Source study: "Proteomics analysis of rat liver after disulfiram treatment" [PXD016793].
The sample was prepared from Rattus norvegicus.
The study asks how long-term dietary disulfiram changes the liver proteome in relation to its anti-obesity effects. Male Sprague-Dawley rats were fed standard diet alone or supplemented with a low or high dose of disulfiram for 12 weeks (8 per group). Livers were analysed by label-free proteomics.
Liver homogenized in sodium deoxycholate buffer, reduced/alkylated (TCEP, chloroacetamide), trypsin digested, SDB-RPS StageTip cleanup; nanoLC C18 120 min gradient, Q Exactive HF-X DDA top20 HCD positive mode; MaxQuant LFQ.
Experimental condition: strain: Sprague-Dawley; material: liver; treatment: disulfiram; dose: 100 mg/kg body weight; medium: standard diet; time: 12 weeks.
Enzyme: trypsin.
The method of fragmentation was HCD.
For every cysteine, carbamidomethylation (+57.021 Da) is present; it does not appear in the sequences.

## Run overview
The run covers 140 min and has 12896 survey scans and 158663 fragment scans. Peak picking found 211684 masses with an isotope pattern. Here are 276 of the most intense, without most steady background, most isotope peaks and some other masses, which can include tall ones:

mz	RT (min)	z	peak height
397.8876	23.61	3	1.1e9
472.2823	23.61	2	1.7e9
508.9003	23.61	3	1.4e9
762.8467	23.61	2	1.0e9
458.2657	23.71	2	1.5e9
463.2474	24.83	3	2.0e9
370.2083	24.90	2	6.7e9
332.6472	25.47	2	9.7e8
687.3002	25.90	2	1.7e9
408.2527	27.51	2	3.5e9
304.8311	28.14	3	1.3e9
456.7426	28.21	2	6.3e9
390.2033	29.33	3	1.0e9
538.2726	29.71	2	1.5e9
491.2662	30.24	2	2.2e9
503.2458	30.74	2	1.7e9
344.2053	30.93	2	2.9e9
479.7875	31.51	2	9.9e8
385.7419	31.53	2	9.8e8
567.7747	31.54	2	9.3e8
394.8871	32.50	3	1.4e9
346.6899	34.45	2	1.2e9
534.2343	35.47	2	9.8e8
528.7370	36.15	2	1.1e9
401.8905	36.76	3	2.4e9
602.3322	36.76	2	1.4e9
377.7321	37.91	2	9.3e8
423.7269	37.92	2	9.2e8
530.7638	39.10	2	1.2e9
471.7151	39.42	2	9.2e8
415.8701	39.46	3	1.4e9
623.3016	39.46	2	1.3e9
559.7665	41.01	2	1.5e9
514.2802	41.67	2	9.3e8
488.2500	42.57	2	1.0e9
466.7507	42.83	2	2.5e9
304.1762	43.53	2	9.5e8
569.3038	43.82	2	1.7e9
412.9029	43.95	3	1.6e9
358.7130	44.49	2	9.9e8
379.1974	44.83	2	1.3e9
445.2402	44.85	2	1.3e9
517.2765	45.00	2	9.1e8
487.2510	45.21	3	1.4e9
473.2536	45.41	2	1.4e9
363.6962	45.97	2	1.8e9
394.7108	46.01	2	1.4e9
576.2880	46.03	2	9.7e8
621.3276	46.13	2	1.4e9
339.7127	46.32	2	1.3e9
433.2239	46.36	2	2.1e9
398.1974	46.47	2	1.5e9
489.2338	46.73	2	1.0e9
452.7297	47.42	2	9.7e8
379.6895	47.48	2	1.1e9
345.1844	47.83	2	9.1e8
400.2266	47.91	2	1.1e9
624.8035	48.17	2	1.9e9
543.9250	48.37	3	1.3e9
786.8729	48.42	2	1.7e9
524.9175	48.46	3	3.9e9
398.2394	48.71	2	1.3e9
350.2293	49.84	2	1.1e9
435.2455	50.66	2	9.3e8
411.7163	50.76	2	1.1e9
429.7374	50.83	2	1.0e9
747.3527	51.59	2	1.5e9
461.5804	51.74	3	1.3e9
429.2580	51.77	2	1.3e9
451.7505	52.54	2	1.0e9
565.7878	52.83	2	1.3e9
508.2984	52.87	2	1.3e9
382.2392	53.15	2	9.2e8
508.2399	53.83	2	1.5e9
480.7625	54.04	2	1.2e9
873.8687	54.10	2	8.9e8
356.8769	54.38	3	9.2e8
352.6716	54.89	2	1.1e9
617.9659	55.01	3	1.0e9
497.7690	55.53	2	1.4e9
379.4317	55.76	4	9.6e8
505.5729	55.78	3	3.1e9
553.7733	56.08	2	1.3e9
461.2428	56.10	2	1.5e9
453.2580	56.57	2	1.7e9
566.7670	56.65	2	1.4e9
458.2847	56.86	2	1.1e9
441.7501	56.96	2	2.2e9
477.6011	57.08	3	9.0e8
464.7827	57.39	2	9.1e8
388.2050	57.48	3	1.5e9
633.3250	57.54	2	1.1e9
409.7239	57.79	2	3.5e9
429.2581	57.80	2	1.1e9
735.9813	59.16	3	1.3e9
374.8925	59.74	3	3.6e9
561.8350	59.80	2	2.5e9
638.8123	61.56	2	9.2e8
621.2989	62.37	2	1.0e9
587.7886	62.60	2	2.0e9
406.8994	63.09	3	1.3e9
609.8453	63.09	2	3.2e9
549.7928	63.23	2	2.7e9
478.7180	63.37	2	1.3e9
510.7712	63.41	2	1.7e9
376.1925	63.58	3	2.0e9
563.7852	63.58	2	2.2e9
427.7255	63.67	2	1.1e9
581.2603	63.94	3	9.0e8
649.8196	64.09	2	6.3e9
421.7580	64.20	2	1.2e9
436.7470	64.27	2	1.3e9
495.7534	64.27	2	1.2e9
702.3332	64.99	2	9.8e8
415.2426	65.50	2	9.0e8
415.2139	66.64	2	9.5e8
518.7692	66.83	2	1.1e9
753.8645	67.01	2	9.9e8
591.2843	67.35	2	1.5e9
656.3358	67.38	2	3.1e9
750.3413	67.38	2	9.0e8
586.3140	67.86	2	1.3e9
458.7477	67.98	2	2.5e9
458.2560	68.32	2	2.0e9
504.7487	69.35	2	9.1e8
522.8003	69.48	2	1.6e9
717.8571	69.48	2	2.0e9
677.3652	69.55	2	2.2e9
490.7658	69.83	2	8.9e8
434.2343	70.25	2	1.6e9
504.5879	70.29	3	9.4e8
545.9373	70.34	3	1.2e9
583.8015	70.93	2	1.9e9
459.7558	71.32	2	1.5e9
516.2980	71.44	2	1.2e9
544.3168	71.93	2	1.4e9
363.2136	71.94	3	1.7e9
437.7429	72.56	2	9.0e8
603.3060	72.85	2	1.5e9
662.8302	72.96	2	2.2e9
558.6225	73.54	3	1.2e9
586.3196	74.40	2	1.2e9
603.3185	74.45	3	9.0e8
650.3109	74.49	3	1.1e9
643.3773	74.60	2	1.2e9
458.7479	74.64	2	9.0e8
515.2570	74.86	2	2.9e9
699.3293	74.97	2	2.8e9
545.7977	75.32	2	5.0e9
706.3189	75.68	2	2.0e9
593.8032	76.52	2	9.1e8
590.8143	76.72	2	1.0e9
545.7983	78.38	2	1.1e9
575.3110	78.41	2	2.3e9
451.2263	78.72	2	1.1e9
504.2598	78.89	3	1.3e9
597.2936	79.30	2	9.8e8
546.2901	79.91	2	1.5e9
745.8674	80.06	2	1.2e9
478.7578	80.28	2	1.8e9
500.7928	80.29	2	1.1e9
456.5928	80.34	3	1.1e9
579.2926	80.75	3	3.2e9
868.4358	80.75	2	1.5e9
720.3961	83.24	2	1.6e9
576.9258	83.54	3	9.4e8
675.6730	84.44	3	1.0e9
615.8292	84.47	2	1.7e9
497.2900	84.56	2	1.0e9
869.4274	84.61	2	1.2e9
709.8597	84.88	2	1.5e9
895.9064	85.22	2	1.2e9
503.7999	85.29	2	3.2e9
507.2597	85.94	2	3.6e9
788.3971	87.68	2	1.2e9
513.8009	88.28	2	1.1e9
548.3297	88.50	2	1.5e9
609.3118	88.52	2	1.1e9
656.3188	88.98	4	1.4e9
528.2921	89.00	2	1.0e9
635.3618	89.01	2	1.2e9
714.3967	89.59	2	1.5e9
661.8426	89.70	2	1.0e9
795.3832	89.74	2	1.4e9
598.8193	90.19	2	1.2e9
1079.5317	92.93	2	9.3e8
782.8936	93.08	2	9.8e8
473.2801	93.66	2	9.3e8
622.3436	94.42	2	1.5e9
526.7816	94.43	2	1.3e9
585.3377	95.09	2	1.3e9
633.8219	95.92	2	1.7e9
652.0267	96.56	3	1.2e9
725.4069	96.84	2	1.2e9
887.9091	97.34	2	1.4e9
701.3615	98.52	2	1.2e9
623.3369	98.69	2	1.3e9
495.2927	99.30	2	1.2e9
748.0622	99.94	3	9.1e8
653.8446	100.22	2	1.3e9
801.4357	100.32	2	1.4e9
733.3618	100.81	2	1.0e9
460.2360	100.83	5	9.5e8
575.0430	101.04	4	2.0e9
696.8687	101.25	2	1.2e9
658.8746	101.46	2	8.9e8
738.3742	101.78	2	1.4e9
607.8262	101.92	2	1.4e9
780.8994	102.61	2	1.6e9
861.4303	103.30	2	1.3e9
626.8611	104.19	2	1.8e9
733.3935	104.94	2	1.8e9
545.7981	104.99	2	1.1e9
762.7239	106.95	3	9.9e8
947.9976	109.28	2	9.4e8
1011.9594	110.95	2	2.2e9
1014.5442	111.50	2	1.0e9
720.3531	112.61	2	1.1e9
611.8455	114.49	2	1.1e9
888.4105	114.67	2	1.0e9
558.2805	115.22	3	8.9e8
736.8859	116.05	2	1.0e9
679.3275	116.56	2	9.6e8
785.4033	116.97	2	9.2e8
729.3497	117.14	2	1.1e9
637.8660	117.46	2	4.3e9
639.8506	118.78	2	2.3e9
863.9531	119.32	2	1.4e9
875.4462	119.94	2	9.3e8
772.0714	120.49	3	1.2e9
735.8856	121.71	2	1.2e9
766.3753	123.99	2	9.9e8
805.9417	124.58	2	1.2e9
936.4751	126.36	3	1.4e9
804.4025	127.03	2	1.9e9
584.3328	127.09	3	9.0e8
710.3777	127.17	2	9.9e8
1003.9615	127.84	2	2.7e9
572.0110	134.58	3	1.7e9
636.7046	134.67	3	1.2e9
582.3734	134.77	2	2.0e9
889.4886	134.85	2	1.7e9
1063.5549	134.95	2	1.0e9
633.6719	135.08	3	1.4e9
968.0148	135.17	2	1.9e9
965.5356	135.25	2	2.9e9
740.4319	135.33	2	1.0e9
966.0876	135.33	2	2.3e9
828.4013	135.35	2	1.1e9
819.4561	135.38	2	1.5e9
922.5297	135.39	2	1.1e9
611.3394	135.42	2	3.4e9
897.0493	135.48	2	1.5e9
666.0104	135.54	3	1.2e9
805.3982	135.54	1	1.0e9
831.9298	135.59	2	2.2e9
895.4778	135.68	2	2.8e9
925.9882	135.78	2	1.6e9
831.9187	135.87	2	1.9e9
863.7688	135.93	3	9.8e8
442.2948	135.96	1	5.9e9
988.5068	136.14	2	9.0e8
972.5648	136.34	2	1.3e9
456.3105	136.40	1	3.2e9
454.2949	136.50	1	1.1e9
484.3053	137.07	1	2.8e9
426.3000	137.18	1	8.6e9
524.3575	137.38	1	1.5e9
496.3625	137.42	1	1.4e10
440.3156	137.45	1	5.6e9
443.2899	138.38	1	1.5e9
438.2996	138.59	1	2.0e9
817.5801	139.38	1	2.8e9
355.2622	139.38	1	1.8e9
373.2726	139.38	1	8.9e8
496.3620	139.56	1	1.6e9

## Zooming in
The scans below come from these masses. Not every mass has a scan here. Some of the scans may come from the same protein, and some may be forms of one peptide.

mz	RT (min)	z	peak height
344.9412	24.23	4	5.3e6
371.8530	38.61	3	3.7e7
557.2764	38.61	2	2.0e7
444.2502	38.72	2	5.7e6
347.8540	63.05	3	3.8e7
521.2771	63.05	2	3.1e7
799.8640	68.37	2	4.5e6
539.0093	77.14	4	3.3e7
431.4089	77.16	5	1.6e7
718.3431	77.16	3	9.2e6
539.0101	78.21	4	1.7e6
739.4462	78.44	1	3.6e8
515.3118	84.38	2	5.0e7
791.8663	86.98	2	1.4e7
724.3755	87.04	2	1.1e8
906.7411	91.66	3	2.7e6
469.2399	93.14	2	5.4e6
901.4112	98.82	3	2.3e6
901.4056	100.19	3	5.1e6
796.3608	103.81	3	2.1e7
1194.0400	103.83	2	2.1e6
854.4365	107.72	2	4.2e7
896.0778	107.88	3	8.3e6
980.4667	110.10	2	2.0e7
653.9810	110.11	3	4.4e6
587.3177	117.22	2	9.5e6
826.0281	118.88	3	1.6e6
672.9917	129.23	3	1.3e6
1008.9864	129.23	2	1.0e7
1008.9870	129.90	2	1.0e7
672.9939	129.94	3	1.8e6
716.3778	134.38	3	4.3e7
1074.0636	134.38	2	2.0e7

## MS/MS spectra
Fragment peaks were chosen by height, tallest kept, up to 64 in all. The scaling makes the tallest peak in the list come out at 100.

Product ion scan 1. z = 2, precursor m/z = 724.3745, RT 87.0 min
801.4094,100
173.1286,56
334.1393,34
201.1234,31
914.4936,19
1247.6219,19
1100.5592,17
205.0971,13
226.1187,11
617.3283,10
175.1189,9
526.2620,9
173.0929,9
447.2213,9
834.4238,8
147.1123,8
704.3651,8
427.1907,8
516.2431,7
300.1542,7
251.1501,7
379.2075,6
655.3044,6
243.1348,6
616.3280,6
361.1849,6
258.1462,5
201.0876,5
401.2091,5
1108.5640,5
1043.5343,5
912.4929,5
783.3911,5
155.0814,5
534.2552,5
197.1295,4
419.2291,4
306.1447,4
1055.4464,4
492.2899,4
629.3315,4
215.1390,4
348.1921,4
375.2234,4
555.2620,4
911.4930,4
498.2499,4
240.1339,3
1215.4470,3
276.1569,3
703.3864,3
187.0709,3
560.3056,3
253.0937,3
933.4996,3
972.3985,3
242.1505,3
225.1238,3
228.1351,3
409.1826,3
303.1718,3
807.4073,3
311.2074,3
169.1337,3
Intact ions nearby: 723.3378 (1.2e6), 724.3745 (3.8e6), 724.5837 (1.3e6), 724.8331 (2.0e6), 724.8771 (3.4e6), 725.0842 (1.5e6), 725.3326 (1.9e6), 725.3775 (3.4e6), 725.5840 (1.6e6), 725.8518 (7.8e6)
Peak identities:
147.1123: y_1
276.1569: y_2
375.2234: y_3
560.3056: y_6
617.3283: y_7
801.4094: y_9
401.2091: y_9^2
914.4936: y_10
1043.5343: y_11
1100.5592: y_12
1247.6219: y_13
201.1234: b_2
348.1921: b_3
534.2552: b_5
258.1462: y_2-H2O
516.2431: b_5-H2O
629.3315: b_6-H2O
173.1286: a_2
187.0709: internal GE
205.0971: internal FG
215.1390: internal EL-CO
225.1238: internal EL-H2O
228.1351: internal GAV
243.1348: internal EL
300.1542: internal GEL
334.1393: internal FGE
427.1907: internal PSGGGA
447.2213: internal FGEL
Assignment: TVFGELPSGGGAVEK, almost certain, 99%
Protein: Galactose mutarotase (Galm, Q66HG4)

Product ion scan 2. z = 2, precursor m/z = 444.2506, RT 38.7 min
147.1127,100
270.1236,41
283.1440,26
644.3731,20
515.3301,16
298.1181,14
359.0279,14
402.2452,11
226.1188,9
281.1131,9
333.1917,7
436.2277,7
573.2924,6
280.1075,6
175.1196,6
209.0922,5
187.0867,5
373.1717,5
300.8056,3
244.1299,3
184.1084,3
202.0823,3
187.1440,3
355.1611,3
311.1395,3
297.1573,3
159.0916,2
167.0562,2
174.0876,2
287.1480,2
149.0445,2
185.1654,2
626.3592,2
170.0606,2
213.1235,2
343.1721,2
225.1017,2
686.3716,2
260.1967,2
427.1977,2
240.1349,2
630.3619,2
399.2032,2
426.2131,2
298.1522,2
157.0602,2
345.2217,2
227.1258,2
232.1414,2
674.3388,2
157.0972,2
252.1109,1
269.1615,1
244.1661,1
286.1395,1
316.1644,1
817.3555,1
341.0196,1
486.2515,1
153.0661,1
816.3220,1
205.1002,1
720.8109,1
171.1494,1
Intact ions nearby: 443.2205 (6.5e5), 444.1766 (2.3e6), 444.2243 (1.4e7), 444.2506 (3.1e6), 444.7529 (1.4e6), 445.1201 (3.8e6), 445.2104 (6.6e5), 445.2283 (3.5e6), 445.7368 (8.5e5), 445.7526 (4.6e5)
Peak identities:
175.1196: y_1
232.1414: y_2
345.2217: y_3
402.2452: y_4
515.3301: y_5
644.3731: y_6
244.1299: b_2
373.1717: b_3
486.2515: b_4
626.3592: y_6-H2O
226.1188: b_2-H2O
355.1611: b_3-H2O
Assignment: DKELGLGR, almost certain, 99%
Protein: Calpain-1 catalytic subunit (Capn1, P97571)

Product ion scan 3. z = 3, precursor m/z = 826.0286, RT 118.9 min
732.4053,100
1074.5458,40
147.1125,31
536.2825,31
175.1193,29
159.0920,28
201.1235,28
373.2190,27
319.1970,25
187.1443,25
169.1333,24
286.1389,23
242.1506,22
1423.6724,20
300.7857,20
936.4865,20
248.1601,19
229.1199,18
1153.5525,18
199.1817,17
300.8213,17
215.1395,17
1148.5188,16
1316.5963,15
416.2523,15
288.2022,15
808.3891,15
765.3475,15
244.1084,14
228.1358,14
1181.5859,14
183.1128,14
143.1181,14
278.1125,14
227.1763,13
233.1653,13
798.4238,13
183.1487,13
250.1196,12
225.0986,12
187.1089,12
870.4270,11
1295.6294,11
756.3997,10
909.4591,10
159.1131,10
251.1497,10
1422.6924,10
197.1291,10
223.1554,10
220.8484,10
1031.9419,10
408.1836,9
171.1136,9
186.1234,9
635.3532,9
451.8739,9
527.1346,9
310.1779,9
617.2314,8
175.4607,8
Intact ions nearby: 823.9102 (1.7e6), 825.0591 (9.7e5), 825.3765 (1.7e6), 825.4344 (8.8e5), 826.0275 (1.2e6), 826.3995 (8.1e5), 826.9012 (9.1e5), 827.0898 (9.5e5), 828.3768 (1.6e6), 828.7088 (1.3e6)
Peak identities: no assignments
Assignment: no peptide assigned

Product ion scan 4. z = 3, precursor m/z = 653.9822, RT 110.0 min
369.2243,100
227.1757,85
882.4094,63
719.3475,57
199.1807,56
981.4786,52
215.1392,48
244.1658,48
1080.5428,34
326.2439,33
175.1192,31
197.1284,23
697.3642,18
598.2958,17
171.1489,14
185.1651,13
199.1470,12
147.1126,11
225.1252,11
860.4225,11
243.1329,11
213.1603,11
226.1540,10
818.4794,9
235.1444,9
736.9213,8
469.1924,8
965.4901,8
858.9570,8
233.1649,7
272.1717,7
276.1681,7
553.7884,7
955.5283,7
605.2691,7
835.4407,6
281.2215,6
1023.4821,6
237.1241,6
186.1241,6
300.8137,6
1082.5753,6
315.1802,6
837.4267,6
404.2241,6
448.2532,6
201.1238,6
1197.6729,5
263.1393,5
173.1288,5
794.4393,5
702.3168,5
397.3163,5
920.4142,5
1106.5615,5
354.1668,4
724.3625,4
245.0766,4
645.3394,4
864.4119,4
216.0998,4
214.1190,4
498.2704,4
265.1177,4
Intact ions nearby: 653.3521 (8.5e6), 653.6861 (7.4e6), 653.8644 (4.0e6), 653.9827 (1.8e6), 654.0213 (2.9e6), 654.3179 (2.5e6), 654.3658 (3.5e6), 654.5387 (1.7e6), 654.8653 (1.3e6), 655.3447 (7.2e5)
Peak identities:
175.1192: y_1
272.1717: y_2
369.2243: y_3
598.2958: y_5
697.3642: y_6
860.4225: y_7
1023.4821: y_8
213.1603: b_2
498.2704: b_5
645.3394: b_6
920.4142: b_8-NH3
185.1651: a_2
Assignment: VLGNNFYEYYVNDPPR, almost certain, 99%
Protein: GTP cyclohydrolase 1 feedback regulatory protein (Gchfr, P70552)

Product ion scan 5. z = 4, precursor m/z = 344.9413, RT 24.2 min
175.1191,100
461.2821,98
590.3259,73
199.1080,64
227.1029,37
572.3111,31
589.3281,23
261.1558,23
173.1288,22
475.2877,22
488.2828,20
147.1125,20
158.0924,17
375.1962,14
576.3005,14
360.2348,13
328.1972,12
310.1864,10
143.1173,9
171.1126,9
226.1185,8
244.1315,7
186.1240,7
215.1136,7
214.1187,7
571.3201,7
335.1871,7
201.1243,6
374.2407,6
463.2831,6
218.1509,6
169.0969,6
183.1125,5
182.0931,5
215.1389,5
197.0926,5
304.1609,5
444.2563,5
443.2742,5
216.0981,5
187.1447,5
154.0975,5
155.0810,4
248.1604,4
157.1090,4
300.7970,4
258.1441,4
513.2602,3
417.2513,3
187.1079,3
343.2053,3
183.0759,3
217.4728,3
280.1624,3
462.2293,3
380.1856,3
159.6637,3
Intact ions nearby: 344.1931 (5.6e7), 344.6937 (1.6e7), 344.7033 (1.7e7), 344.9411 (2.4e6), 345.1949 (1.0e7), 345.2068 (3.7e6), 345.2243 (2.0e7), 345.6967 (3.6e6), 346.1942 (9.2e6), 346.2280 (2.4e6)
Peak identities: no assignments
Assignment: no peptide assigned

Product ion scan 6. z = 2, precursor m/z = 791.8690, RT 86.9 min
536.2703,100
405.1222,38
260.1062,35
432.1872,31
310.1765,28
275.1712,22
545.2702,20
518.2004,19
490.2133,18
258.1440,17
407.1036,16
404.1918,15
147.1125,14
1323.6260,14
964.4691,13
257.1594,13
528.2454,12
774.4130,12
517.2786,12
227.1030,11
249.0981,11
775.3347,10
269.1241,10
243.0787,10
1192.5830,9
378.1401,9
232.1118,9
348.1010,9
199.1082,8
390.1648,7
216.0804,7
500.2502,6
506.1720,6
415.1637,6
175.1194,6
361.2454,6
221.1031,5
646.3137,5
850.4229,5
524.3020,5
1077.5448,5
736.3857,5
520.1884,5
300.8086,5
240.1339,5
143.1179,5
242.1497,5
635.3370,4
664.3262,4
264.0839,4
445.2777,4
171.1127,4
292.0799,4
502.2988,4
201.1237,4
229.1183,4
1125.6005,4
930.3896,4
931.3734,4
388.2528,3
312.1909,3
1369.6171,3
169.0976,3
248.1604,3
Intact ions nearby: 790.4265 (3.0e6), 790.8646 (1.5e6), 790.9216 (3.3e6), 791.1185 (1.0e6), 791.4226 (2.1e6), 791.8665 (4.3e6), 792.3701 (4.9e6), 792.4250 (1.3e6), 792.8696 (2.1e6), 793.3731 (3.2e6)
Peak identities:
147.1125: y_1
310.1765: y_2
536.2703: y_4
635.3370: y_5
736.3857: y_6
850.4229: y_7
964.4691: y_8
1077.5448: y_9
1192.5830: y_10
1323.6260: y_11
260.1062: b_2
506.1720: b_4
930.3896: b_8-H2O
931.3734: b_8-NH3
232.1118: a_2
390.1648: internal PEY
407.1036: internal CMD
520.1884: internal CMDL
Assignment: VCMDLNNTVPEYK, almost certain, 99%
Protein: Guanine deaminase (Gda, Q9WTT6)

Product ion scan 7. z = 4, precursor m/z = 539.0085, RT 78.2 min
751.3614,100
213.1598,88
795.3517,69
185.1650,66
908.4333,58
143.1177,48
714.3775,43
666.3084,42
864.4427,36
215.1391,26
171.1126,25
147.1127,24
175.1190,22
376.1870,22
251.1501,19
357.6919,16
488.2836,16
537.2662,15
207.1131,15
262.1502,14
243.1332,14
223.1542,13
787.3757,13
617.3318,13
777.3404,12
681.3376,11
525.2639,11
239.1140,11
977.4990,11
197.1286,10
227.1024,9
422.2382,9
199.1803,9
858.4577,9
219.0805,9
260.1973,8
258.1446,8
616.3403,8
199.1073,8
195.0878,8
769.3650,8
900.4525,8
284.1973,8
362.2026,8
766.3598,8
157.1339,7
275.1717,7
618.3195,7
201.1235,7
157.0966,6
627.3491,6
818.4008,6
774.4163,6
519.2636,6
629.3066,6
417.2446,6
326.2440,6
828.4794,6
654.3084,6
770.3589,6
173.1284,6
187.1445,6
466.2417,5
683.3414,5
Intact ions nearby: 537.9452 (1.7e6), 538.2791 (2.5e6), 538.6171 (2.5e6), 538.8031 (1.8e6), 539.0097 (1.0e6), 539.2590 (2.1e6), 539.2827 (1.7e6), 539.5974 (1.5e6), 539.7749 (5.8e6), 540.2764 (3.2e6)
Peak identities:
147.1127: y_1
260.1973: y_2
681.3376: y_5
818.4008: y_6
251.1501: b_2
466.2417: b_4
629.3066: b_5
766.3598: b_6
537.2662: b_9^2
223.1542: a_2
Assignment: HLQSYHIHGFDHNFCLK, highly likely, 90%
Protein: Galactose mutarotase (Galm, Q66HG4)
Likely co-fragmented peptide: GLLEEDFQK, charge 2, m/z 539.78; its peaks: b_2 171.1126, y_2 275.1717, b_3 284.1973, y_3 422.2382, y_5 666.3084, y_6 795.3517, y_7 908.4333

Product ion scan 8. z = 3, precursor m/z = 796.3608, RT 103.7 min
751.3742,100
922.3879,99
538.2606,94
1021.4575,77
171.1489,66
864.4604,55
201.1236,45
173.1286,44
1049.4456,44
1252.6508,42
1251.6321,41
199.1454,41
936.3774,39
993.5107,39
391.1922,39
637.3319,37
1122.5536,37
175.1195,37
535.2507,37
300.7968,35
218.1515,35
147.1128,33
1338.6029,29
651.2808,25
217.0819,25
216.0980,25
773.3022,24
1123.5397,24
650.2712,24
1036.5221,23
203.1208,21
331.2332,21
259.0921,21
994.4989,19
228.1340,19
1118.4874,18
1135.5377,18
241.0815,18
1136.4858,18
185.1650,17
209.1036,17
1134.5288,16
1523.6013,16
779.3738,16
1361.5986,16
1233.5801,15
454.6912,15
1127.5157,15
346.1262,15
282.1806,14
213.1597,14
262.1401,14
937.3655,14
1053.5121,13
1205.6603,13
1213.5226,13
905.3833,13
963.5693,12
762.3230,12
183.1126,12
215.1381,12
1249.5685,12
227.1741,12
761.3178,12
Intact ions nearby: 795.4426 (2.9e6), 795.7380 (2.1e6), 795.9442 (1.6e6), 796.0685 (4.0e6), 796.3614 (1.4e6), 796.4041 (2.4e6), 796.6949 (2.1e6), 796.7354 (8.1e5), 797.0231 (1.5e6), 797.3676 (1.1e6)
Peak identities:
175.1195: y_1
391.1922: y_3
538.2606: y_4
637.3319: y_5
751.3742: y_6
864.4604: y_7
993.5107: y_8
1122.5536: y_9
1338.6029: y_11
201.1236: b_2
773.3022: b_7
936.3774: b_8
1049.4456: b_9
1136.4858: b_10
1523.6013: b_13
762.3230: b_13^2
1233.5801: y_10-H2O
1134.5288: y_19-H2O^2
183.1126: b_2-H2O
1118.4874: b_10-H2O
173.1286: a_2
1021.4575: a_9
209.1036: internal AH
217.0819: internal SE
228.1340: internal LN
241.0815: internal EE-H2O
259.0921: internal EE
346.1262: internal SEE
Assignment: TVM[Oxidation]AHGCYLSEEELNVFSER, almost certain, 99%
Protein: Guanine deaminase (Gda, Q9WTT6)

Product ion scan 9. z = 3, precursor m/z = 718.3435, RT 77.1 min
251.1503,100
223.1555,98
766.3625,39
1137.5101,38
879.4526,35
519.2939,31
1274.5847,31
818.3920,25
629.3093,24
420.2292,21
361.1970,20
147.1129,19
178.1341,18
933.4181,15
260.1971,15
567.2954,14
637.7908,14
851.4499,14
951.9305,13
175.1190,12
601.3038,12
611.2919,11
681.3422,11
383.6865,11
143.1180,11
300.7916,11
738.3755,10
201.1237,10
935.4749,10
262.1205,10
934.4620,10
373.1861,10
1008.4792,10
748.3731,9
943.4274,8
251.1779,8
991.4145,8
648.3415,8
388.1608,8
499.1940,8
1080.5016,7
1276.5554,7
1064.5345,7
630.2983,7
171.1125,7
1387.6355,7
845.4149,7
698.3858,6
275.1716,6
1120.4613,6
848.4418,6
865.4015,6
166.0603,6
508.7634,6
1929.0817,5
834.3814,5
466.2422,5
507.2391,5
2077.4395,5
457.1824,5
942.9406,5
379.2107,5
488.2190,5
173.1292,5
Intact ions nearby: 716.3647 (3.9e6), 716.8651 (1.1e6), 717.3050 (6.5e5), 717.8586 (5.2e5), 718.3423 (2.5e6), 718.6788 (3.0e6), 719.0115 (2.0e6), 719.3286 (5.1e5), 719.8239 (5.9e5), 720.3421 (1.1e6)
Same neutral mass as scan 7, at another charge. The peaks in common include that scan's b_2, b_4, b_5, b_6, y_1, y_2, y_5 and y_6.
Peak identities:
147.1129: y_1
260.1971: y_2
420.2292: y_3
567.2954: y_4
681.3422: y_5
818.3920: y_6
933.4181: y_7
1080.5016: y_8
1137.5101: y_9
1274.5847: y_10
637.7908: y_10^2
1387.6355: y_11
951.9305: y_15^2
1008.4792: y_16^2
251.1503: b_2
379.2107: b_3
466.2422: b_4
629.3093: b_5
766.3625: b_6
383.6865: b_6^2
879.4526: b_7
508.7634: b_8^2
942.9406: y_15-H2O^2
943.4274: y_15-NH3^2
361.1970: b_3-H2O
611.2919: b_5-H2O
223.1555: a_2
851.4499: a_7
262.1205: internal NF
388.1608: internal SYH
457.1824: internal HGFD
Assignment: HLQSYHIHGFDHNFCLK, almost certain, 99%
Protein: Galactose mutarotase (Galm, Q66HG4)

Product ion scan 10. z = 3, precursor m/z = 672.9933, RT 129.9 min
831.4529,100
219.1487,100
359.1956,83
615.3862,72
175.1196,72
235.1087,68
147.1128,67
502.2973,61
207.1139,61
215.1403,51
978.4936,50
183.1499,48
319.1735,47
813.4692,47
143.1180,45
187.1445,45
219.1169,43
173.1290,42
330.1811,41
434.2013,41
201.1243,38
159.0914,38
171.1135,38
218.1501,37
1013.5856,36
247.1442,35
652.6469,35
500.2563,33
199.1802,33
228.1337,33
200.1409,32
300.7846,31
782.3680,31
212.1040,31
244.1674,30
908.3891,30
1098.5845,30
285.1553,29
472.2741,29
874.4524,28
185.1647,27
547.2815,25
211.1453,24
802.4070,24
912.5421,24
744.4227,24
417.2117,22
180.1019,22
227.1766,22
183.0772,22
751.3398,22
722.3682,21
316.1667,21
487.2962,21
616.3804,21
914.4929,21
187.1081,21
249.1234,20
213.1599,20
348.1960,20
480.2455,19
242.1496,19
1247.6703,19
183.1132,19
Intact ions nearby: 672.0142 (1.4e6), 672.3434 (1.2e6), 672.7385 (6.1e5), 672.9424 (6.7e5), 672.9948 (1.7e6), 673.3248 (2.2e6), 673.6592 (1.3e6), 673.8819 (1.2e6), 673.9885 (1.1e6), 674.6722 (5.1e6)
Peak identities:
147.1128: y_1
218.1501: y_2
502.2973: y_5
615.3862: y_6
744.4227: y_7
831.4529: y_8
978.4936: y_9
235.1087: b_2
348.1960: b_3
200.1409: y_2-H2O
201.1243: y_2-NH3
914.4929: y_9-CH4SO
330.1811: b_3-H2O
417.2117: b_4-H2O
908.3891: b_8-H2O
207.1139: a_2
285.1553: internal LGN
Assignment: FSLSCTETLM[Oxidation]SELGNIAK, almost certain, 99%
Protein: Guanine deaminase (Gda, Q9WTT6)
Likely co-fragmented peptide: VSFTVEVLLPDK, charge 2, m/z 673.88; its peaks: b_2 187.1081, y_3 359.1956, y_4 472.2741, y_7 813.4692, y_8 912.5421, y_9 1013.5856

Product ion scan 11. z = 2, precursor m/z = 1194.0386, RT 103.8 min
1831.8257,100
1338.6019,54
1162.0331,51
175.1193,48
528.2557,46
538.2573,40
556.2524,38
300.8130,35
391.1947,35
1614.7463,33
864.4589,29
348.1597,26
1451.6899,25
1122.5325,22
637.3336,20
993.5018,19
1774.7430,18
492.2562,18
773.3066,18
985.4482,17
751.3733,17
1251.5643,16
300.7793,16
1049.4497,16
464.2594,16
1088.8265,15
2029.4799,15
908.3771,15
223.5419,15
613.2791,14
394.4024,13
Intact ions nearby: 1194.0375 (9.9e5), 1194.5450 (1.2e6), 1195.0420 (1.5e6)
The same neutral mass as scan 8, at another charge and at about the same time. The peaks in common include scan 8's y_3, y_4, y_5, y_6, y_7, y_8, y_9 and y_11.
Peak identities:
175.1193: y_1
391.1947: y_3
538.2573: y_4
637.3336: y_5
751.3733: y_6
864.4589: y_7
993.5018: y_8
1122.5325: y_9
1251.5643: y_10
1338.6019: y_11
1451.6899: y_12
1614.7463: y_13
1831.8257: y_15
348.1597: b_3
556.2524: b_5
613.2791: b_6
773.3066: b_7
1049.4497: b_9
492.2562: b_5-CH4SO
528.2557: a_5
1162.0331: prec-CH4SO^2
Assignment: TVM[Oxidation]AHGCYLSEEELNVFSER, almost certain, 99%
Protein: Guanine deaminase (Gda, Q9WTT6)

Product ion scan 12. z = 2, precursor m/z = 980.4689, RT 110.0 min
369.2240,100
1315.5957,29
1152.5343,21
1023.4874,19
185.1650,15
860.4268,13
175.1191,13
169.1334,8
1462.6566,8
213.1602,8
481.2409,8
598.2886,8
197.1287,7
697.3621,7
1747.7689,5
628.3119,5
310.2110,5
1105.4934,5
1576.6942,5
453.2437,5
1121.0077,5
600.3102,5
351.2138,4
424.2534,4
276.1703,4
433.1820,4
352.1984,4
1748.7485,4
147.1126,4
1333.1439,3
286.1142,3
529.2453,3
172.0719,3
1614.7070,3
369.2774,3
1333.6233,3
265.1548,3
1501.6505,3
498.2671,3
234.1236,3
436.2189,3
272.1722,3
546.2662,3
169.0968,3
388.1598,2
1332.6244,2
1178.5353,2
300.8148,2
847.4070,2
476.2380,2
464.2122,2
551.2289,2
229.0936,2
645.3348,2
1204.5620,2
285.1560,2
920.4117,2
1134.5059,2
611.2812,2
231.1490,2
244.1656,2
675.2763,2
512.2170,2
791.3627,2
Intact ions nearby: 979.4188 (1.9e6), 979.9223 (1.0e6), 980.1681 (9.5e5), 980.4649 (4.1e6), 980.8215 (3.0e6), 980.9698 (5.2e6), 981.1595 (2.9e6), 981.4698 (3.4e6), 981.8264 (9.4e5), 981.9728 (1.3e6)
Same neutral mass as scan 4, in a different charge state and at about the same time. The peaks in common include scan 4's b_6, y_1, y_2, y_3, y_5, y_6, y_7 and y_8.
Peak identities:
175.1191: y_1
272.1722: y_2
369.2240: y_3
598.2886: y_5
697.3621: y_6
860.4268: y_7
1023.4874: y_8
1152.5343: y_9
1315.5957: y_10
1462.6566: y_11
1576.6942: y_12
1747.7689: y_14
213.1602: b_2
498.2671: b_5
645.3348: b_6
351.2138: y_3-H2O
352.1984: y_3-NH3
481.2409: b_5-NH3
628.3119: b_6-NH3
791.3627: b_7-NH3
920.4117: b_8-NH3
185.1650: a_2
172.0719: internal GN
229.0936: internal NN
285.1560: internal LGN
286.1142: internal GNN
433.1820: internal GNNF
Assignment: VLGNNFYEYYVNDPPR, almost certain, 99%
Protein: GTP cyclohydrolase 1 feedback regulatory protein (Gchfr, P70552)
Likely co-fragmented peptide: KFPVLNPATEEVICHVEEGDKADVDK, charge 3, m/z 980.49; its peaks: y_1 147.1126, b_2 276.1703, y_4 476.2380, y_10 1105.4934, y_11 1204.5620, y_13 1501.6505

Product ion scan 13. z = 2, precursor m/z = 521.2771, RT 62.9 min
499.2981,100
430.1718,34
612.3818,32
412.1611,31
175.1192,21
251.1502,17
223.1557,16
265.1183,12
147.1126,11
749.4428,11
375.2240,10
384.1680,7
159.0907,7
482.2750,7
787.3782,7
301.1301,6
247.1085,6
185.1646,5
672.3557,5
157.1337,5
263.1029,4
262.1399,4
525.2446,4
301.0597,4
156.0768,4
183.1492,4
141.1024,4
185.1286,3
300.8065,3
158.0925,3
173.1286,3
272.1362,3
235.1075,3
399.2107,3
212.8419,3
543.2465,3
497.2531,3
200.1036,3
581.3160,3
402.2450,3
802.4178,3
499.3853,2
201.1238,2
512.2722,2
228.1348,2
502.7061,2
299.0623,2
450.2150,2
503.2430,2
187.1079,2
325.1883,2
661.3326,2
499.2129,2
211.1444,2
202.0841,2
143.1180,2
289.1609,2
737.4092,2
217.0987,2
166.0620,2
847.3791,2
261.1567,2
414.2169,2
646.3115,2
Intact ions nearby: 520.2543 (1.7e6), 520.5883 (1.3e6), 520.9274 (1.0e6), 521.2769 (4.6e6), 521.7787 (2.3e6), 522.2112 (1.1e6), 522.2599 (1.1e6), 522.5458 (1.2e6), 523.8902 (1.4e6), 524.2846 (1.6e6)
Peak identities:
175.1192: y_1
289.1609: y_2
402.2450: y_3
499.2981: y_4
612.3818: y_5
749.4428: y_6
375.2240: y_6^2
430.1718: b_3
158.0925: y_1-NH3
482.2750: y_4-NH3
412.1611: b_3-H2O
525.2446: b_4-H2O
265.1183: a_2
512.2722: prec-H2O^2
183.1492: internal LP-CO
211.1444: internal LP
223.1557: internal HL-CO
228.1348: internal IN
251.1502: internal HL
301.1301: internal YH
325.1883: internal PIN
Assignment: EYHLPINR, almost certain, 99%
Protein: Galactose mutarotase (Galm, Q66HG4)

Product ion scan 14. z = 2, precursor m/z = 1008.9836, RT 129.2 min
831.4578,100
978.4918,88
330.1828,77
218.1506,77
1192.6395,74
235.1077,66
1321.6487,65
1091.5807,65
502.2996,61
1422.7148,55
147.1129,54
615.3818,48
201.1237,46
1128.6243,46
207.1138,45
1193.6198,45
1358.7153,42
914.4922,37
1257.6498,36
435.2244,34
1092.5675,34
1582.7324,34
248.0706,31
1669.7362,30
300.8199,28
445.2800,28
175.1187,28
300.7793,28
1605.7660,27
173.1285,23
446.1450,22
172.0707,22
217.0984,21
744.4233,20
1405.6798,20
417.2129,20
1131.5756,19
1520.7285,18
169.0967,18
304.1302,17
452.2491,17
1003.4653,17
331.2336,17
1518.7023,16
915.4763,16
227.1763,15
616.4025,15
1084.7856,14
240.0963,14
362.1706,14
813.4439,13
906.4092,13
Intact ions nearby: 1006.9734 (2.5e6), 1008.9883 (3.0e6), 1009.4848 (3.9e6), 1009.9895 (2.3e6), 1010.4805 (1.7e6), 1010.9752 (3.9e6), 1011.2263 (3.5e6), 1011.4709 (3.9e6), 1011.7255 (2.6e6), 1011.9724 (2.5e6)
The same neutral mass as scan 10, at another charge. The peaks in common include scan 10's b_2, y_1, y_2, y_5, y_6, y_7, y_8 and y_9.
Peak identities:
147.1129: y_1
218.1506: y_2
331.2336: y_3
445.2800: y_4
502.2996: y_5
615.3818: y_6
744.4233: y_7
831.4578: y_8
978.4918: y_9
1091.5807: y_10
1422.7148: y_13
1582.7324: y_14
235.1077: b_2
435.2244: b_4
201.1237: y_2-NH3
813.4439: y_8-H2O
914.4922: y_9-CH4SO
1128.6243: y_11-CH4SO
1358.7153: y_13-CH4SO
1405.6798: y_13-NH3
217.0984: b_2-H2O
330.1828: b_3-H2O
417.2129: b_4-H2O
207.1138: a_2
172.0707: internal GN
248.0706: internal SC
Assignment: FSLSCTETLM[Oxidation]SELGNIAK, almost certain, 99%
Protein: Guanine deaminase (Gda, Q9WTT6)

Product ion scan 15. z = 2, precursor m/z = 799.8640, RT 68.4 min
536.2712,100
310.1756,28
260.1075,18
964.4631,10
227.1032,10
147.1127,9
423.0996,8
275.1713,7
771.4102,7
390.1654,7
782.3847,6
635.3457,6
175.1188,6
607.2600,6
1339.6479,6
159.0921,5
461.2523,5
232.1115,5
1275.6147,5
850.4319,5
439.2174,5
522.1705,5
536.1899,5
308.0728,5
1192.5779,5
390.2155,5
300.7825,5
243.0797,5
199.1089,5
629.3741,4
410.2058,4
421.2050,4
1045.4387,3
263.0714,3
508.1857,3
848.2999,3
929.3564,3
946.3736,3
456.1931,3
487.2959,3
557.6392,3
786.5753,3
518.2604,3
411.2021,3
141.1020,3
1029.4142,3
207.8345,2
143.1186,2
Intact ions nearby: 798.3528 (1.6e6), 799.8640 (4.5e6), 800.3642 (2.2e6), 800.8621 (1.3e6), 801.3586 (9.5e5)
Relative to scan 6, this peptide measures about 15.99 Da heavier. Shared peaks include scan 6's b_2, y_1, y_2, y_4, y_5, y_7, y_8 and y_10. Shifted by that mass: scan 6's b_4 to 522.1705.
Peak identities:
147.1127: y_1
310.1756: y_2
439.2174: y_3
536.2712: y_4
635.3457: y_5
850.4319: y_7
964.4631: y_8
1192.5779: y_10
260.1075: b_2
522.1705: b_4
421.2050: y_3-H2O
518.2604: y_4-H2O
1275.6147: y_11-CH4SO
946.3736: b_8-H2O
1045.4387: b_9-H2O
232.1115: a_2
199.1089: internal PE-CO
227.1032: internal PE
263.0714: internal M[Oxidation]D
308.0728: internal CM[Oxidation]
390.1654: internal PEY
423.0996: internal CM[Oxidation]D
Assignment: VCM[Oxidation]DLNNTVPEYK, almost certain, 99%
Protein: Guanine deaminase (Gda, Q9WTT6)

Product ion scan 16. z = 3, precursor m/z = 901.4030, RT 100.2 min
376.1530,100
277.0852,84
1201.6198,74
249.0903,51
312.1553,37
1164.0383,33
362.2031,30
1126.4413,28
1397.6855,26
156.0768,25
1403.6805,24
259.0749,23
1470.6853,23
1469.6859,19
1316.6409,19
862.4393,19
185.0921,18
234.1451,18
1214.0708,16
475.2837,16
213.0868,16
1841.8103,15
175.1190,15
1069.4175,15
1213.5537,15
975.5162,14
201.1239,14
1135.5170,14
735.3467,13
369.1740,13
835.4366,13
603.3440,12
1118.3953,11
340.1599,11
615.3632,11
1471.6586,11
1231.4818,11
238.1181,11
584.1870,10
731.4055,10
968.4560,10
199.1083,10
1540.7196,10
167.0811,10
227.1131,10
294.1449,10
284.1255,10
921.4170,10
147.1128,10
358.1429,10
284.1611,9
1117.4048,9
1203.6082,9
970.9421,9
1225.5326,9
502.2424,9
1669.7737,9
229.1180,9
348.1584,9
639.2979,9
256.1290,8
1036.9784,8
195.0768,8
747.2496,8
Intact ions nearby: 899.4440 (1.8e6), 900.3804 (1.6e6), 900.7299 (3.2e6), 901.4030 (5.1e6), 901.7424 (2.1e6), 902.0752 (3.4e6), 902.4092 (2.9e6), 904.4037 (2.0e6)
Peak identities:
147.1128: y_1
234.1451: y_2
362.2031: y_4
475.2837: y_5
603.3440: y_6
731.4055: y_7
862.4393: y_8
975.5162: y_9
1201.6198: y_11
1316.6409: y_12
1403.6805: y_13
1540.7196: y_14
1669.7737: y_15
1841.8103: y_17
921.4170: y_17^2
970.9421: y_18^2
1135.5170: y_21^2
1164.0383: y_22^2
1213.5537: y_23^2
277.0852: b_2
376.1530: b_3
213.0868: b_2-CH4SO
259.0749: b_2-H2O
312.1553: b_3-CH4SO
358.1429: b_3-H2O
369.1740: b_4-CH4SO
249.0903: a_2
348.1584: a_3
199.1083: internal PT
201.1239: internal EV-CO
229.1180: internal EV
238.1181: internal GPT-H2O
256.1290: internal GPT
Assignment: M[Oxidation]EVGPTMVGDEHSDPELMQQLGASK, highly likely, 90%
Protein: GTP cyclohydrolase 1 feedback regulatory protein (Gchfr, P70552)

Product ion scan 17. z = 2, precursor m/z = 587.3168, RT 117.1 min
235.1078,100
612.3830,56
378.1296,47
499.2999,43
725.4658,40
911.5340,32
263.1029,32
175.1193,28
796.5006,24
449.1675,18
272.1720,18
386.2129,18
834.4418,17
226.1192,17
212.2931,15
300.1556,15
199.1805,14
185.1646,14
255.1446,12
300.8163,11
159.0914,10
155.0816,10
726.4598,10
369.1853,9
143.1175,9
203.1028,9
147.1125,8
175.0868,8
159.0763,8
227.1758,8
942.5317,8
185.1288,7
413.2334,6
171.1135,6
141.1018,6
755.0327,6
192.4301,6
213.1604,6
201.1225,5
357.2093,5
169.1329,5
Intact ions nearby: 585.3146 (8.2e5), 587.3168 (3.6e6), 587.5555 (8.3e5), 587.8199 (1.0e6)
Peak identities:
175.1193: y_1
272.1720: y_2
386.2129: y_3
499.2999: y_4
612.3830: y_5
725.4658: y_6
796.5006: y_7
911.5340: y_8
263.1029: b_2
378.1296: b_3
449.1675: b_4
255.1446: y_2-NH3
369.1853: y_3-NH3
235.1078: a_2
185.1288: internal AL
199.1805: internal LL-CO
227.1758: internal LL
300.1556: internal DAL
Assignment: DFDALLINPR, almost certain, 99%
Protein: Guanine deaminase (Gda, Q9WTT6)

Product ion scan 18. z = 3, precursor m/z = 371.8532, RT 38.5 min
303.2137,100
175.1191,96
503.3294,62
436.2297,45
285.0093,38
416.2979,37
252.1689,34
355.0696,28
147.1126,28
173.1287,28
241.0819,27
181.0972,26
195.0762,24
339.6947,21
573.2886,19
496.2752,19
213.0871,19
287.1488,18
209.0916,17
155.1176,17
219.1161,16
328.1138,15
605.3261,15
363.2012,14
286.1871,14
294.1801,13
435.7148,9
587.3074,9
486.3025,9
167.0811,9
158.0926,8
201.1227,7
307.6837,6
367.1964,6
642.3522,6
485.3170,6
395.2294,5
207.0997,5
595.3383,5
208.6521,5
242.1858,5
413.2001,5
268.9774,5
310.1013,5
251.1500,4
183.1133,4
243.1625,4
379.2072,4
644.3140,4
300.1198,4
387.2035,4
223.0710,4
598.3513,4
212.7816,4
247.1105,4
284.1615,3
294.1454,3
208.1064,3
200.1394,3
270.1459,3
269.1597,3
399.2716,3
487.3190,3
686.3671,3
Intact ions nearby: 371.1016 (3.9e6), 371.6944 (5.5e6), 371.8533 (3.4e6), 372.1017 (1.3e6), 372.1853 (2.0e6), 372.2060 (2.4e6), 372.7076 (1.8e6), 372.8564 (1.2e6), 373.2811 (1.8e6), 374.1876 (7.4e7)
Peak identities:
175.1191: y_1
379.2072: y_3
436.2297: y_4
573.2886: y_5
287.1488: y_5^2
686.3671: y_6
387.2035: y_7^2
158.0926: y_1-NH3
435.7148: y_8-NH3^2
209.0916: b_2-H2O
Assignment: EPNSLHGGFR, almost certain, 99%
Protein: Galactose mutarotase (Galm, Q66HG4)

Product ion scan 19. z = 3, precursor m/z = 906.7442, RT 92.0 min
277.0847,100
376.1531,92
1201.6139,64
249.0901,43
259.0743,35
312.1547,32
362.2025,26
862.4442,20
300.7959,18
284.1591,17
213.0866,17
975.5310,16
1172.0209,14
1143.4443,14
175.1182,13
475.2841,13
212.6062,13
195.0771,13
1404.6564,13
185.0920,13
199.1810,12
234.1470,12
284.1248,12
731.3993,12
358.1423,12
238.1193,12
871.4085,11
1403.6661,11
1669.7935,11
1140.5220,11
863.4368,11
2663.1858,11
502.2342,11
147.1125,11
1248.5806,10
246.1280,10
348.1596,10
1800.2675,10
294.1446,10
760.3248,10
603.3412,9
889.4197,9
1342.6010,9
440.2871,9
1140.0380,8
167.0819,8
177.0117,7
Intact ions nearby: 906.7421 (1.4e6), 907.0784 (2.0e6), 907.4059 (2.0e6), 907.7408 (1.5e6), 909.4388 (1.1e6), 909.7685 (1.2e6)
Compared with scan 16, this peptide measures about 16.02 Da heavier. The peaks in common include scan 16's y_5, y_6, y_7, y_8, y_9, y_11, y_13 and y_15.
Peak identities:
147.1125: y_1
234.1470: y_2
362.2025: y_4
475.2841: y_5
603.3412: y_6
731.3993: y_7
862.4442: y_8
975.5310: y_9
1201.6139: y_11
1403.6661: y_13
1669.7935: y_15
1172.0209: y_22^2
277.0847: b_2
376.1531: b_3
1140.0380: y_22-CH4SO^2
213.0866: b_2-CH4SO
259.0743: b_2-H2O
312.1547: b_3-CH4SO
358.1423: b_3-H2O
249.0901: a_2
348.1596: a_3
502.2342: internal ELMQ
Assignment: M[Oxidation]EVGPTM[Oxidation]VGDEHSDPELMQQLGASK, almost certain, 98%
Protein: GTP cyclohydrolase 1 feedback regulatory protein (Gchfr, P70552)

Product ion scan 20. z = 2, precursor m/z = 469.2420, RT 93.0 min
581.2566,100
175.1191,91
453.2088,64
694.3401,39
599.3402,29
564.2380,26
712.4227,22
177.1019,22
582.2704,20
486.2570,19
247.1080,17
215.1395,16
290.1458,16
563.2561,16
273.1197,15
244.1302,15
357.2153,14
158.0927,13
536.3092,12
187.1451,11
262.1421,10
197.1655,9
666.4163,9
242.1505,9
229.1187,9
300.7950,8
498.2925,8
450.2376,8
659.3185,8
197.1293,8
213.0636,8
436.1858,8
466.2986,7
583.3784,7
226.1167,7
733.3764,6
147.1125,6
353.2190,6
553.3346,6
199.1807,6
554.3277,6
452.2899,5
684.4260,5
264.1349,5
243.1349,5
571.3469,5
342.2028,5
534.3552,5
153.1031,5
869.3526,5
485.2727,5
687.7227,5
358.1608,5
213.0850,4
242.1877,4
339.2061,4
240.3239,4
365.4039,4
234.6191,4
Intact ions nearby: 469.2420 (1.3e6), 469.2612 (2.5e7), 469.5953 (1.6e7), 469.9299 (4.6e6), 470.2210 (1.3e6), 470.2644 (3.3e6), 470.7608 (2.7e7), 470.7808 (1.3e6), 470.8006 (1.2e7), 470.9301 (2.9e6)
Peak identities:
175.1191: y_1
290.1458: y_2
453.2088: y_3
229.1187: b_2
357.2153: b_3
485.2727: b_4
158.0927: y_1-NH3
273.1197: y_2-NH3
436.1858: y_3-NH3
563.2561: y_4-H2O
564.2380: y_4-NH3
339.2061: b_3-H2O
242.1877: internal LK
Assignment: DLKQYDR, almost certain, 98%
Protein: Ubiquitin-conjugating enzyme E2 D4-like (LOC120099227, D3ZL88)

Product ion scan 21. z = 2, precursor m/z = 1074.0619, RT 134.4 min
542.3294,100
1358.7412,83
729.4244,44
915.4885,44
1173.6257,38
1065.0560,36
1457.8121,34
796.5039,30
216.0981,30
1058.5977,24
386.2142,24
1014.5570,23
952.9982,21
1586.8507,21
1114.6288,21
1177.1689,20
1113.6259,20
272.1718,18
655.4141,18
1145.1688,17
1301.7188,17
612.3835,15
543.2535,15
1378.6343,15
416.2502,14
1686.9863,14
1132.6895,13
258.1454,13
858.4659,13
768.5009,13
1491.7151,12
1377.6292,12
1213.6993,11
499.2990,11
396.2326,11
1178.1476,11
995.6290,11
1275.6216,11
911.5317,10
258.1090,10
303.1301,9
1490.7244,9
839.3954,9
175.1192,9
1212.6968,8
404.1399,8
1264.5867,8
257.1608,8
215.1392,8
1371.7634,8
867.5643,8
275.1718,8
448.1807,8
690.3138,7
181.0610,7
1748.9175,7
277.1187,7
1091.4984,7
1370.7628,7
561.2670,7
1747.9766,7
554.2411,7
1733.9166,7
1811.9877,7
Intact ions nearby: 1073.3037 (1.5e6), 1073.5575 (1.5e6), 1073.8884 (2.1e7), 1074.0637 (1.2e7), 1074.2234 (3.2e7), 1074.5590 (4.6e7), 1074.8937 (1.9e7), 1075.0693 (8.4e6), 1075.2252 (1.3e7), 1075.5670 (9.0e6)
Compared with scan 17, this peptide measures about 973.49 Da heavier. The peaks in common include scan 17's y_1, y_2, y_3, y_4, y_5, y_7 and y_8.
Peak identities:
175.1192: y_1
272.1718: y_2
386.2142: y_3
499.2990: y_4
612.3835: y_5
796.5039: y_7
911.5317: y_8
1058.5977: y_9
1173.6257: y_10
1301.7188: y_11
1358.7412: y_12
1457.8121: y_13
1586.8507: y_14
1733.9166: y_15
952.9982: y_17^2
561.2670: b_5
690.3138: b_6
858.4659: y_15-H2O^2
915.4885: y_16-H2O^2
543.2535: b_5-H2O
215.1392: a_2
1065.0560: prec-H2O^2
277.1187: internal FE
448.1807: internal GNFE
Assignment: EIGNFEVGKDFDALLINPR, almost certain, 99%
Protein: Guanine deaminase (Gda, Q9WTT6)
Likely co-fragmented peptide: SQSSNDTFPTAM[Oxidation]HIAAALEVHQVLLPGLQK, charge 3, m/z 1073.89; its peaks: b_2 216.0981, y_2 275.1718, b_3 303.1301, y_5 542.3294, y_6 655.4141, y_7 768.5009, y_8 867.5643, y_9 995.6290, y_10 1132.6895, y_16 1686.9863

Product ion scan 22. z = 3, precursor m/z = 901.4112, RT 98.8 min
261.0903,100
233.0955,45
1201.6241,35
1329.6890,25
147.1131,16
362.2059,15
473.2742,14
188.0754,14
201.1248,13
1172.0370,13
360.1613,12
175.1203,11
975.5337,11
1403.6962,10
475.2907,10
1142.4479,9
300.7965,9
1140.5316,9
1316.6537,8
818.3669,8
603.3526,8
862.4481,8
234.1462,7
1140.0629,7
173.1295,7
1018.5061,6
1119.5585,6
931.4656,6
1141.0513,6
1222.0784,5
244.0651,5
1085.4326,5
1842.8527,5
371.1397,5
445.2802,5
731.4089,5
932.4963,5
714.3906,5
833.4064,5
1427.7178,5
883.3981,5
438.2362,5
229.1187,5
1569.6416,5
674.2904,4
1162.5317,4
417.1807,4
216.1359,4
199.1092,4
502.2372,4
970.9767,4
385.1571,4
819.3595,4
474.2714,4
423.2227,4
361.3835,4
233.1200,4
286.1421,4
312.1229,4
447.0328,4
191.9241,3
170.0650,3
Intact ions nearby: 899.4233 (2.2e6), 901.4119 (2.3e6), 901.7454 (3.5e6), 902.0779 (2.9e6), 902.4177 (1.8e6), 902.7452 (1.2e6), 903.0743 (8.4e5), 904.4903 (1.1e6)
The same precursor as scan 16. A modification may sit on another residue here, which would move the fragments between the two sites. The peaks in common include scan 16's y_5, y_6, y_7, y_8, y_9, y_11, y_12 and y_13.
Peak identities:
147.1131: y_1
234.1462: y_2
362.2059: y_4
475.2907: y_5
603.3526: y_6
731.4089: y_7
862.4481: y_8
975.5337: y_9
1201.6241: y_11
1316.6537: y_12
1403.6962: y_13
1172.0370: y_22^2
261.0903: b_2
360.1613: b_3
417.1807: b_4
216.1359: y_2-H2O
714.3906: y_7-NH3
233.0955: a_2
199.1092: internal PT
201.1248: internal EV-CO
229.1187: internal EV
286.1421: internal EVG
502.2372: internal ELMQ
Assignment: MEVGPTM[Oxidation]VGDEHSDPELMQQLGASK, almost certain, 99%
Protein: GTP cyclohydrolase 1 feedback regulatory protein (Gchfr, P70552)

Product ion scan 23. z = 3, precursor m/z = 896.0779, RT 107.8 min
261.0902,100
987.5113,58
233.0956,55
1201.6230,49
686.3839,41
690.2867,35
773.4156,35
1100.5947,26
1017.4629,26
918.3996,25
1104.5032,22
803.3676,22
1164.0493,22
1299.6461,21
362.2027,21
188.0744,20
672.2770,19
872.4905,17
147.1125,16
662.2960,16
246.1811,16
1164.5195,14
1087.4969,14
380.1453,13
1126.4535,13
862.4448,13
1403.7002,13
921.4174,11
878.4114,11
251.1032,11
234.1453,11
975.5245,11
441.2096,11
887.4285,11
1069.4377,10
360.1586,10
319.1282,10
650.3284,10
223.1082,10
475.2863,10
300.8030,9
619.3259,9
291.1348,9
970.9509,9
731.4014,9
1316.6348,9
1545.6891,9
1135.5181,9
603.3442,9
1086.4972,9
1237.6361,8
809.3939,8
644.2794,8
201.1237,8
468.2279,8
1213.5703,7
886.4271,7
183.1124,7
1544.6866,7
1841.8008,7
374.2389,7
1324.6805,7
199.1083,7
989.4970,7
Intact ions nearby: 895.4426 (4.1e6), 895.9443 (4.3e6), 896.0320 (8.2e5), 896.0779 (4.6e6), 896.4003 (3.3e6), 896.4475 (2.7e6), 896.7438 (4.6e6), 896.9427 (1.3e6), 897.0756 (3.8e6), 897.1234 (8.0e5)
Against scan 16, this peptide measures about 15.98 Da lighter. Shared peaks include that scan's y_8, y_9, y_11, y_12, y_17^2, y_18^2, y_21^2 and y_23^2.
Peak identities:
147.1125: y_1
234.1453: y_2
362.2027: y_4
475.2863: y_5
603.3442: y_6
731.4014: y_7
862.4448: y_8
975.5245: y_9
1201.6230: y_11
1316.6348: y_12
921.4174: y_17^2
970.9509: y_18^2
1135.5181: y_21^2
1213.5703: y_23^2
261.0902: b_2
360.1586: b_3
233.0956: a_2
199.1083: internal PT
Assignment: MEVGPTMVGDEHSDPELMQQLGASK, almost certain, 99%
Protein: GTP cyclohydrolase 1 feedback regulatory protein (Gchfr, P70552)

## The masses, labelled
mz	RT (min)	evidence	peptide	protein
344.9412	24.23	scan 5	not assigned	-
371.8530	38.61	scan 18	EPNSLHGGFR	Galm
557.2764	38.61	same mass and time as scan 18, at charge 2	EPNSLHGGFR	Galm
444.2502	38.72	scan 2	DKELGLGR	Capn1
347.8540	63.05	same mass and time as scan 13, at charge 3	EYHLPINR	Galm
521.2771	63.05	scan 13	EYHLPINR	Galm
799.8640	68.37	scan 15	VCM[Oxidation]DLNNTVPEYK	Gda
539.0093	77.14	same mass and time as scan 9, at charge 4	HLQSYHIHGFDHNFCLK	Galm
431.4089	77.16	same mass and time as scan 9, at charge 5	HLQSYHIHGFDHNFCLK	Galm
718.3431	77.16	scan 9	HLQSYHIHGFDHNFCLK	Galm
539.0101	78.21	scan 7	HLQSYHIHGFDHNFCLK	Galm
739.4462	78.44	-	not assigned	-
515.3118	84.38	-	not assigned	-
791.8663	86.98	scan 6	VCMDLNNTVPEYK	Gda
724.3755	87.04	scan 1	TVFGELPSGGGAVEK	Galm
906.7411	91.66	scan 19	M[Oxidation]EVGPTM[Oxidation]VGDEHSDPELMQQLGASK	Gchfr
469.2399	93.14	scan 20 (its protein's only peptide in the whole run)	DLKQYDR	Ubiquitin-conjugating enzyme E2 D4-like (D3ZL88) (rests on one peptide)
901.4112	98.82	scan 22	MEVGPTM[Oxidation]VGDEHSDPELMQQLGASK	Gchfr
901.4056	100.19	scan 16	M[Oxidation]EVGPTMVGDEHSDPELMQQLGASK	Gchfr
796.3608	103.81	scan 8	TVM[Oxidation]AHGCYLSEEELNVFSER	Gda
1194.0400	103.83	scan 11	TVM[Oxidation]AHGCYLSEEELNVFSER	Gda
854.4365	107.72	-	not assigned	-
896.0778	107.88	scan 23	MEVGPTMVGDEHSDPELMQQLGASK	Gchfr
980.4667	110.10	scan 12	VLGNNFYEYYVNDPPR	Gchfr
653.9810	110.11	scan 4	VLGNNFYEYYVNDPPR	Gchfr
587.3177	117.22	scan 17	DFDALLINPR	Gda
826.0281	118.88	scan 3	not assigned	-
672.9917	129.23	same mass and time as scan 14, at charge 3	FSLSCTETLM[Oxidation]SELGNIAK	Gda
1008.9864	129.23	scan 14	FSLSCTETLM[Oxidation]SELGNIAK	Gda
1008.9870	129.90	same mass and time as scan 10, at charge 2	FSLSCTETLM[Oxidation]SELGNIAK	Gda
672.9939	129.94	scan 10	FSLSCTETLM[Oxidation]SELGNIAK	Gda
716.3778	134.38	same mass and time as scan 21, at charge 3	EIGNFEVGKDFDALLINPR	Gda
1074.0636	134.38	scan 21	EIGNFEVGKDFDALLINPR	Gda

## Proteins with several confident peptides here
- Scans 1, 7, 9, 13 and 18: 4 peptides of Galactose mutarotase (Galm, Q66HG4). These scans cover residues 7-21, 94-111 and 233-249 of its 342 residues.
- Scans 4, 12, 16, 19, 22 and 23: 2 peptides of GTP cyclohydrolase 1 feedback regulatory protein (Gchfr, P70552). These scans cover residues 12-36 and 39-54 of its 84 residues.
- Scans 6, 8, 10, 11, 14, 15, 17 and 21: 5 peptides of Guanine deaminase (Gda, Q9WTT6). These scans cover residues 169-181, 214-231, 275-294 and 385-403 of its 454 residues.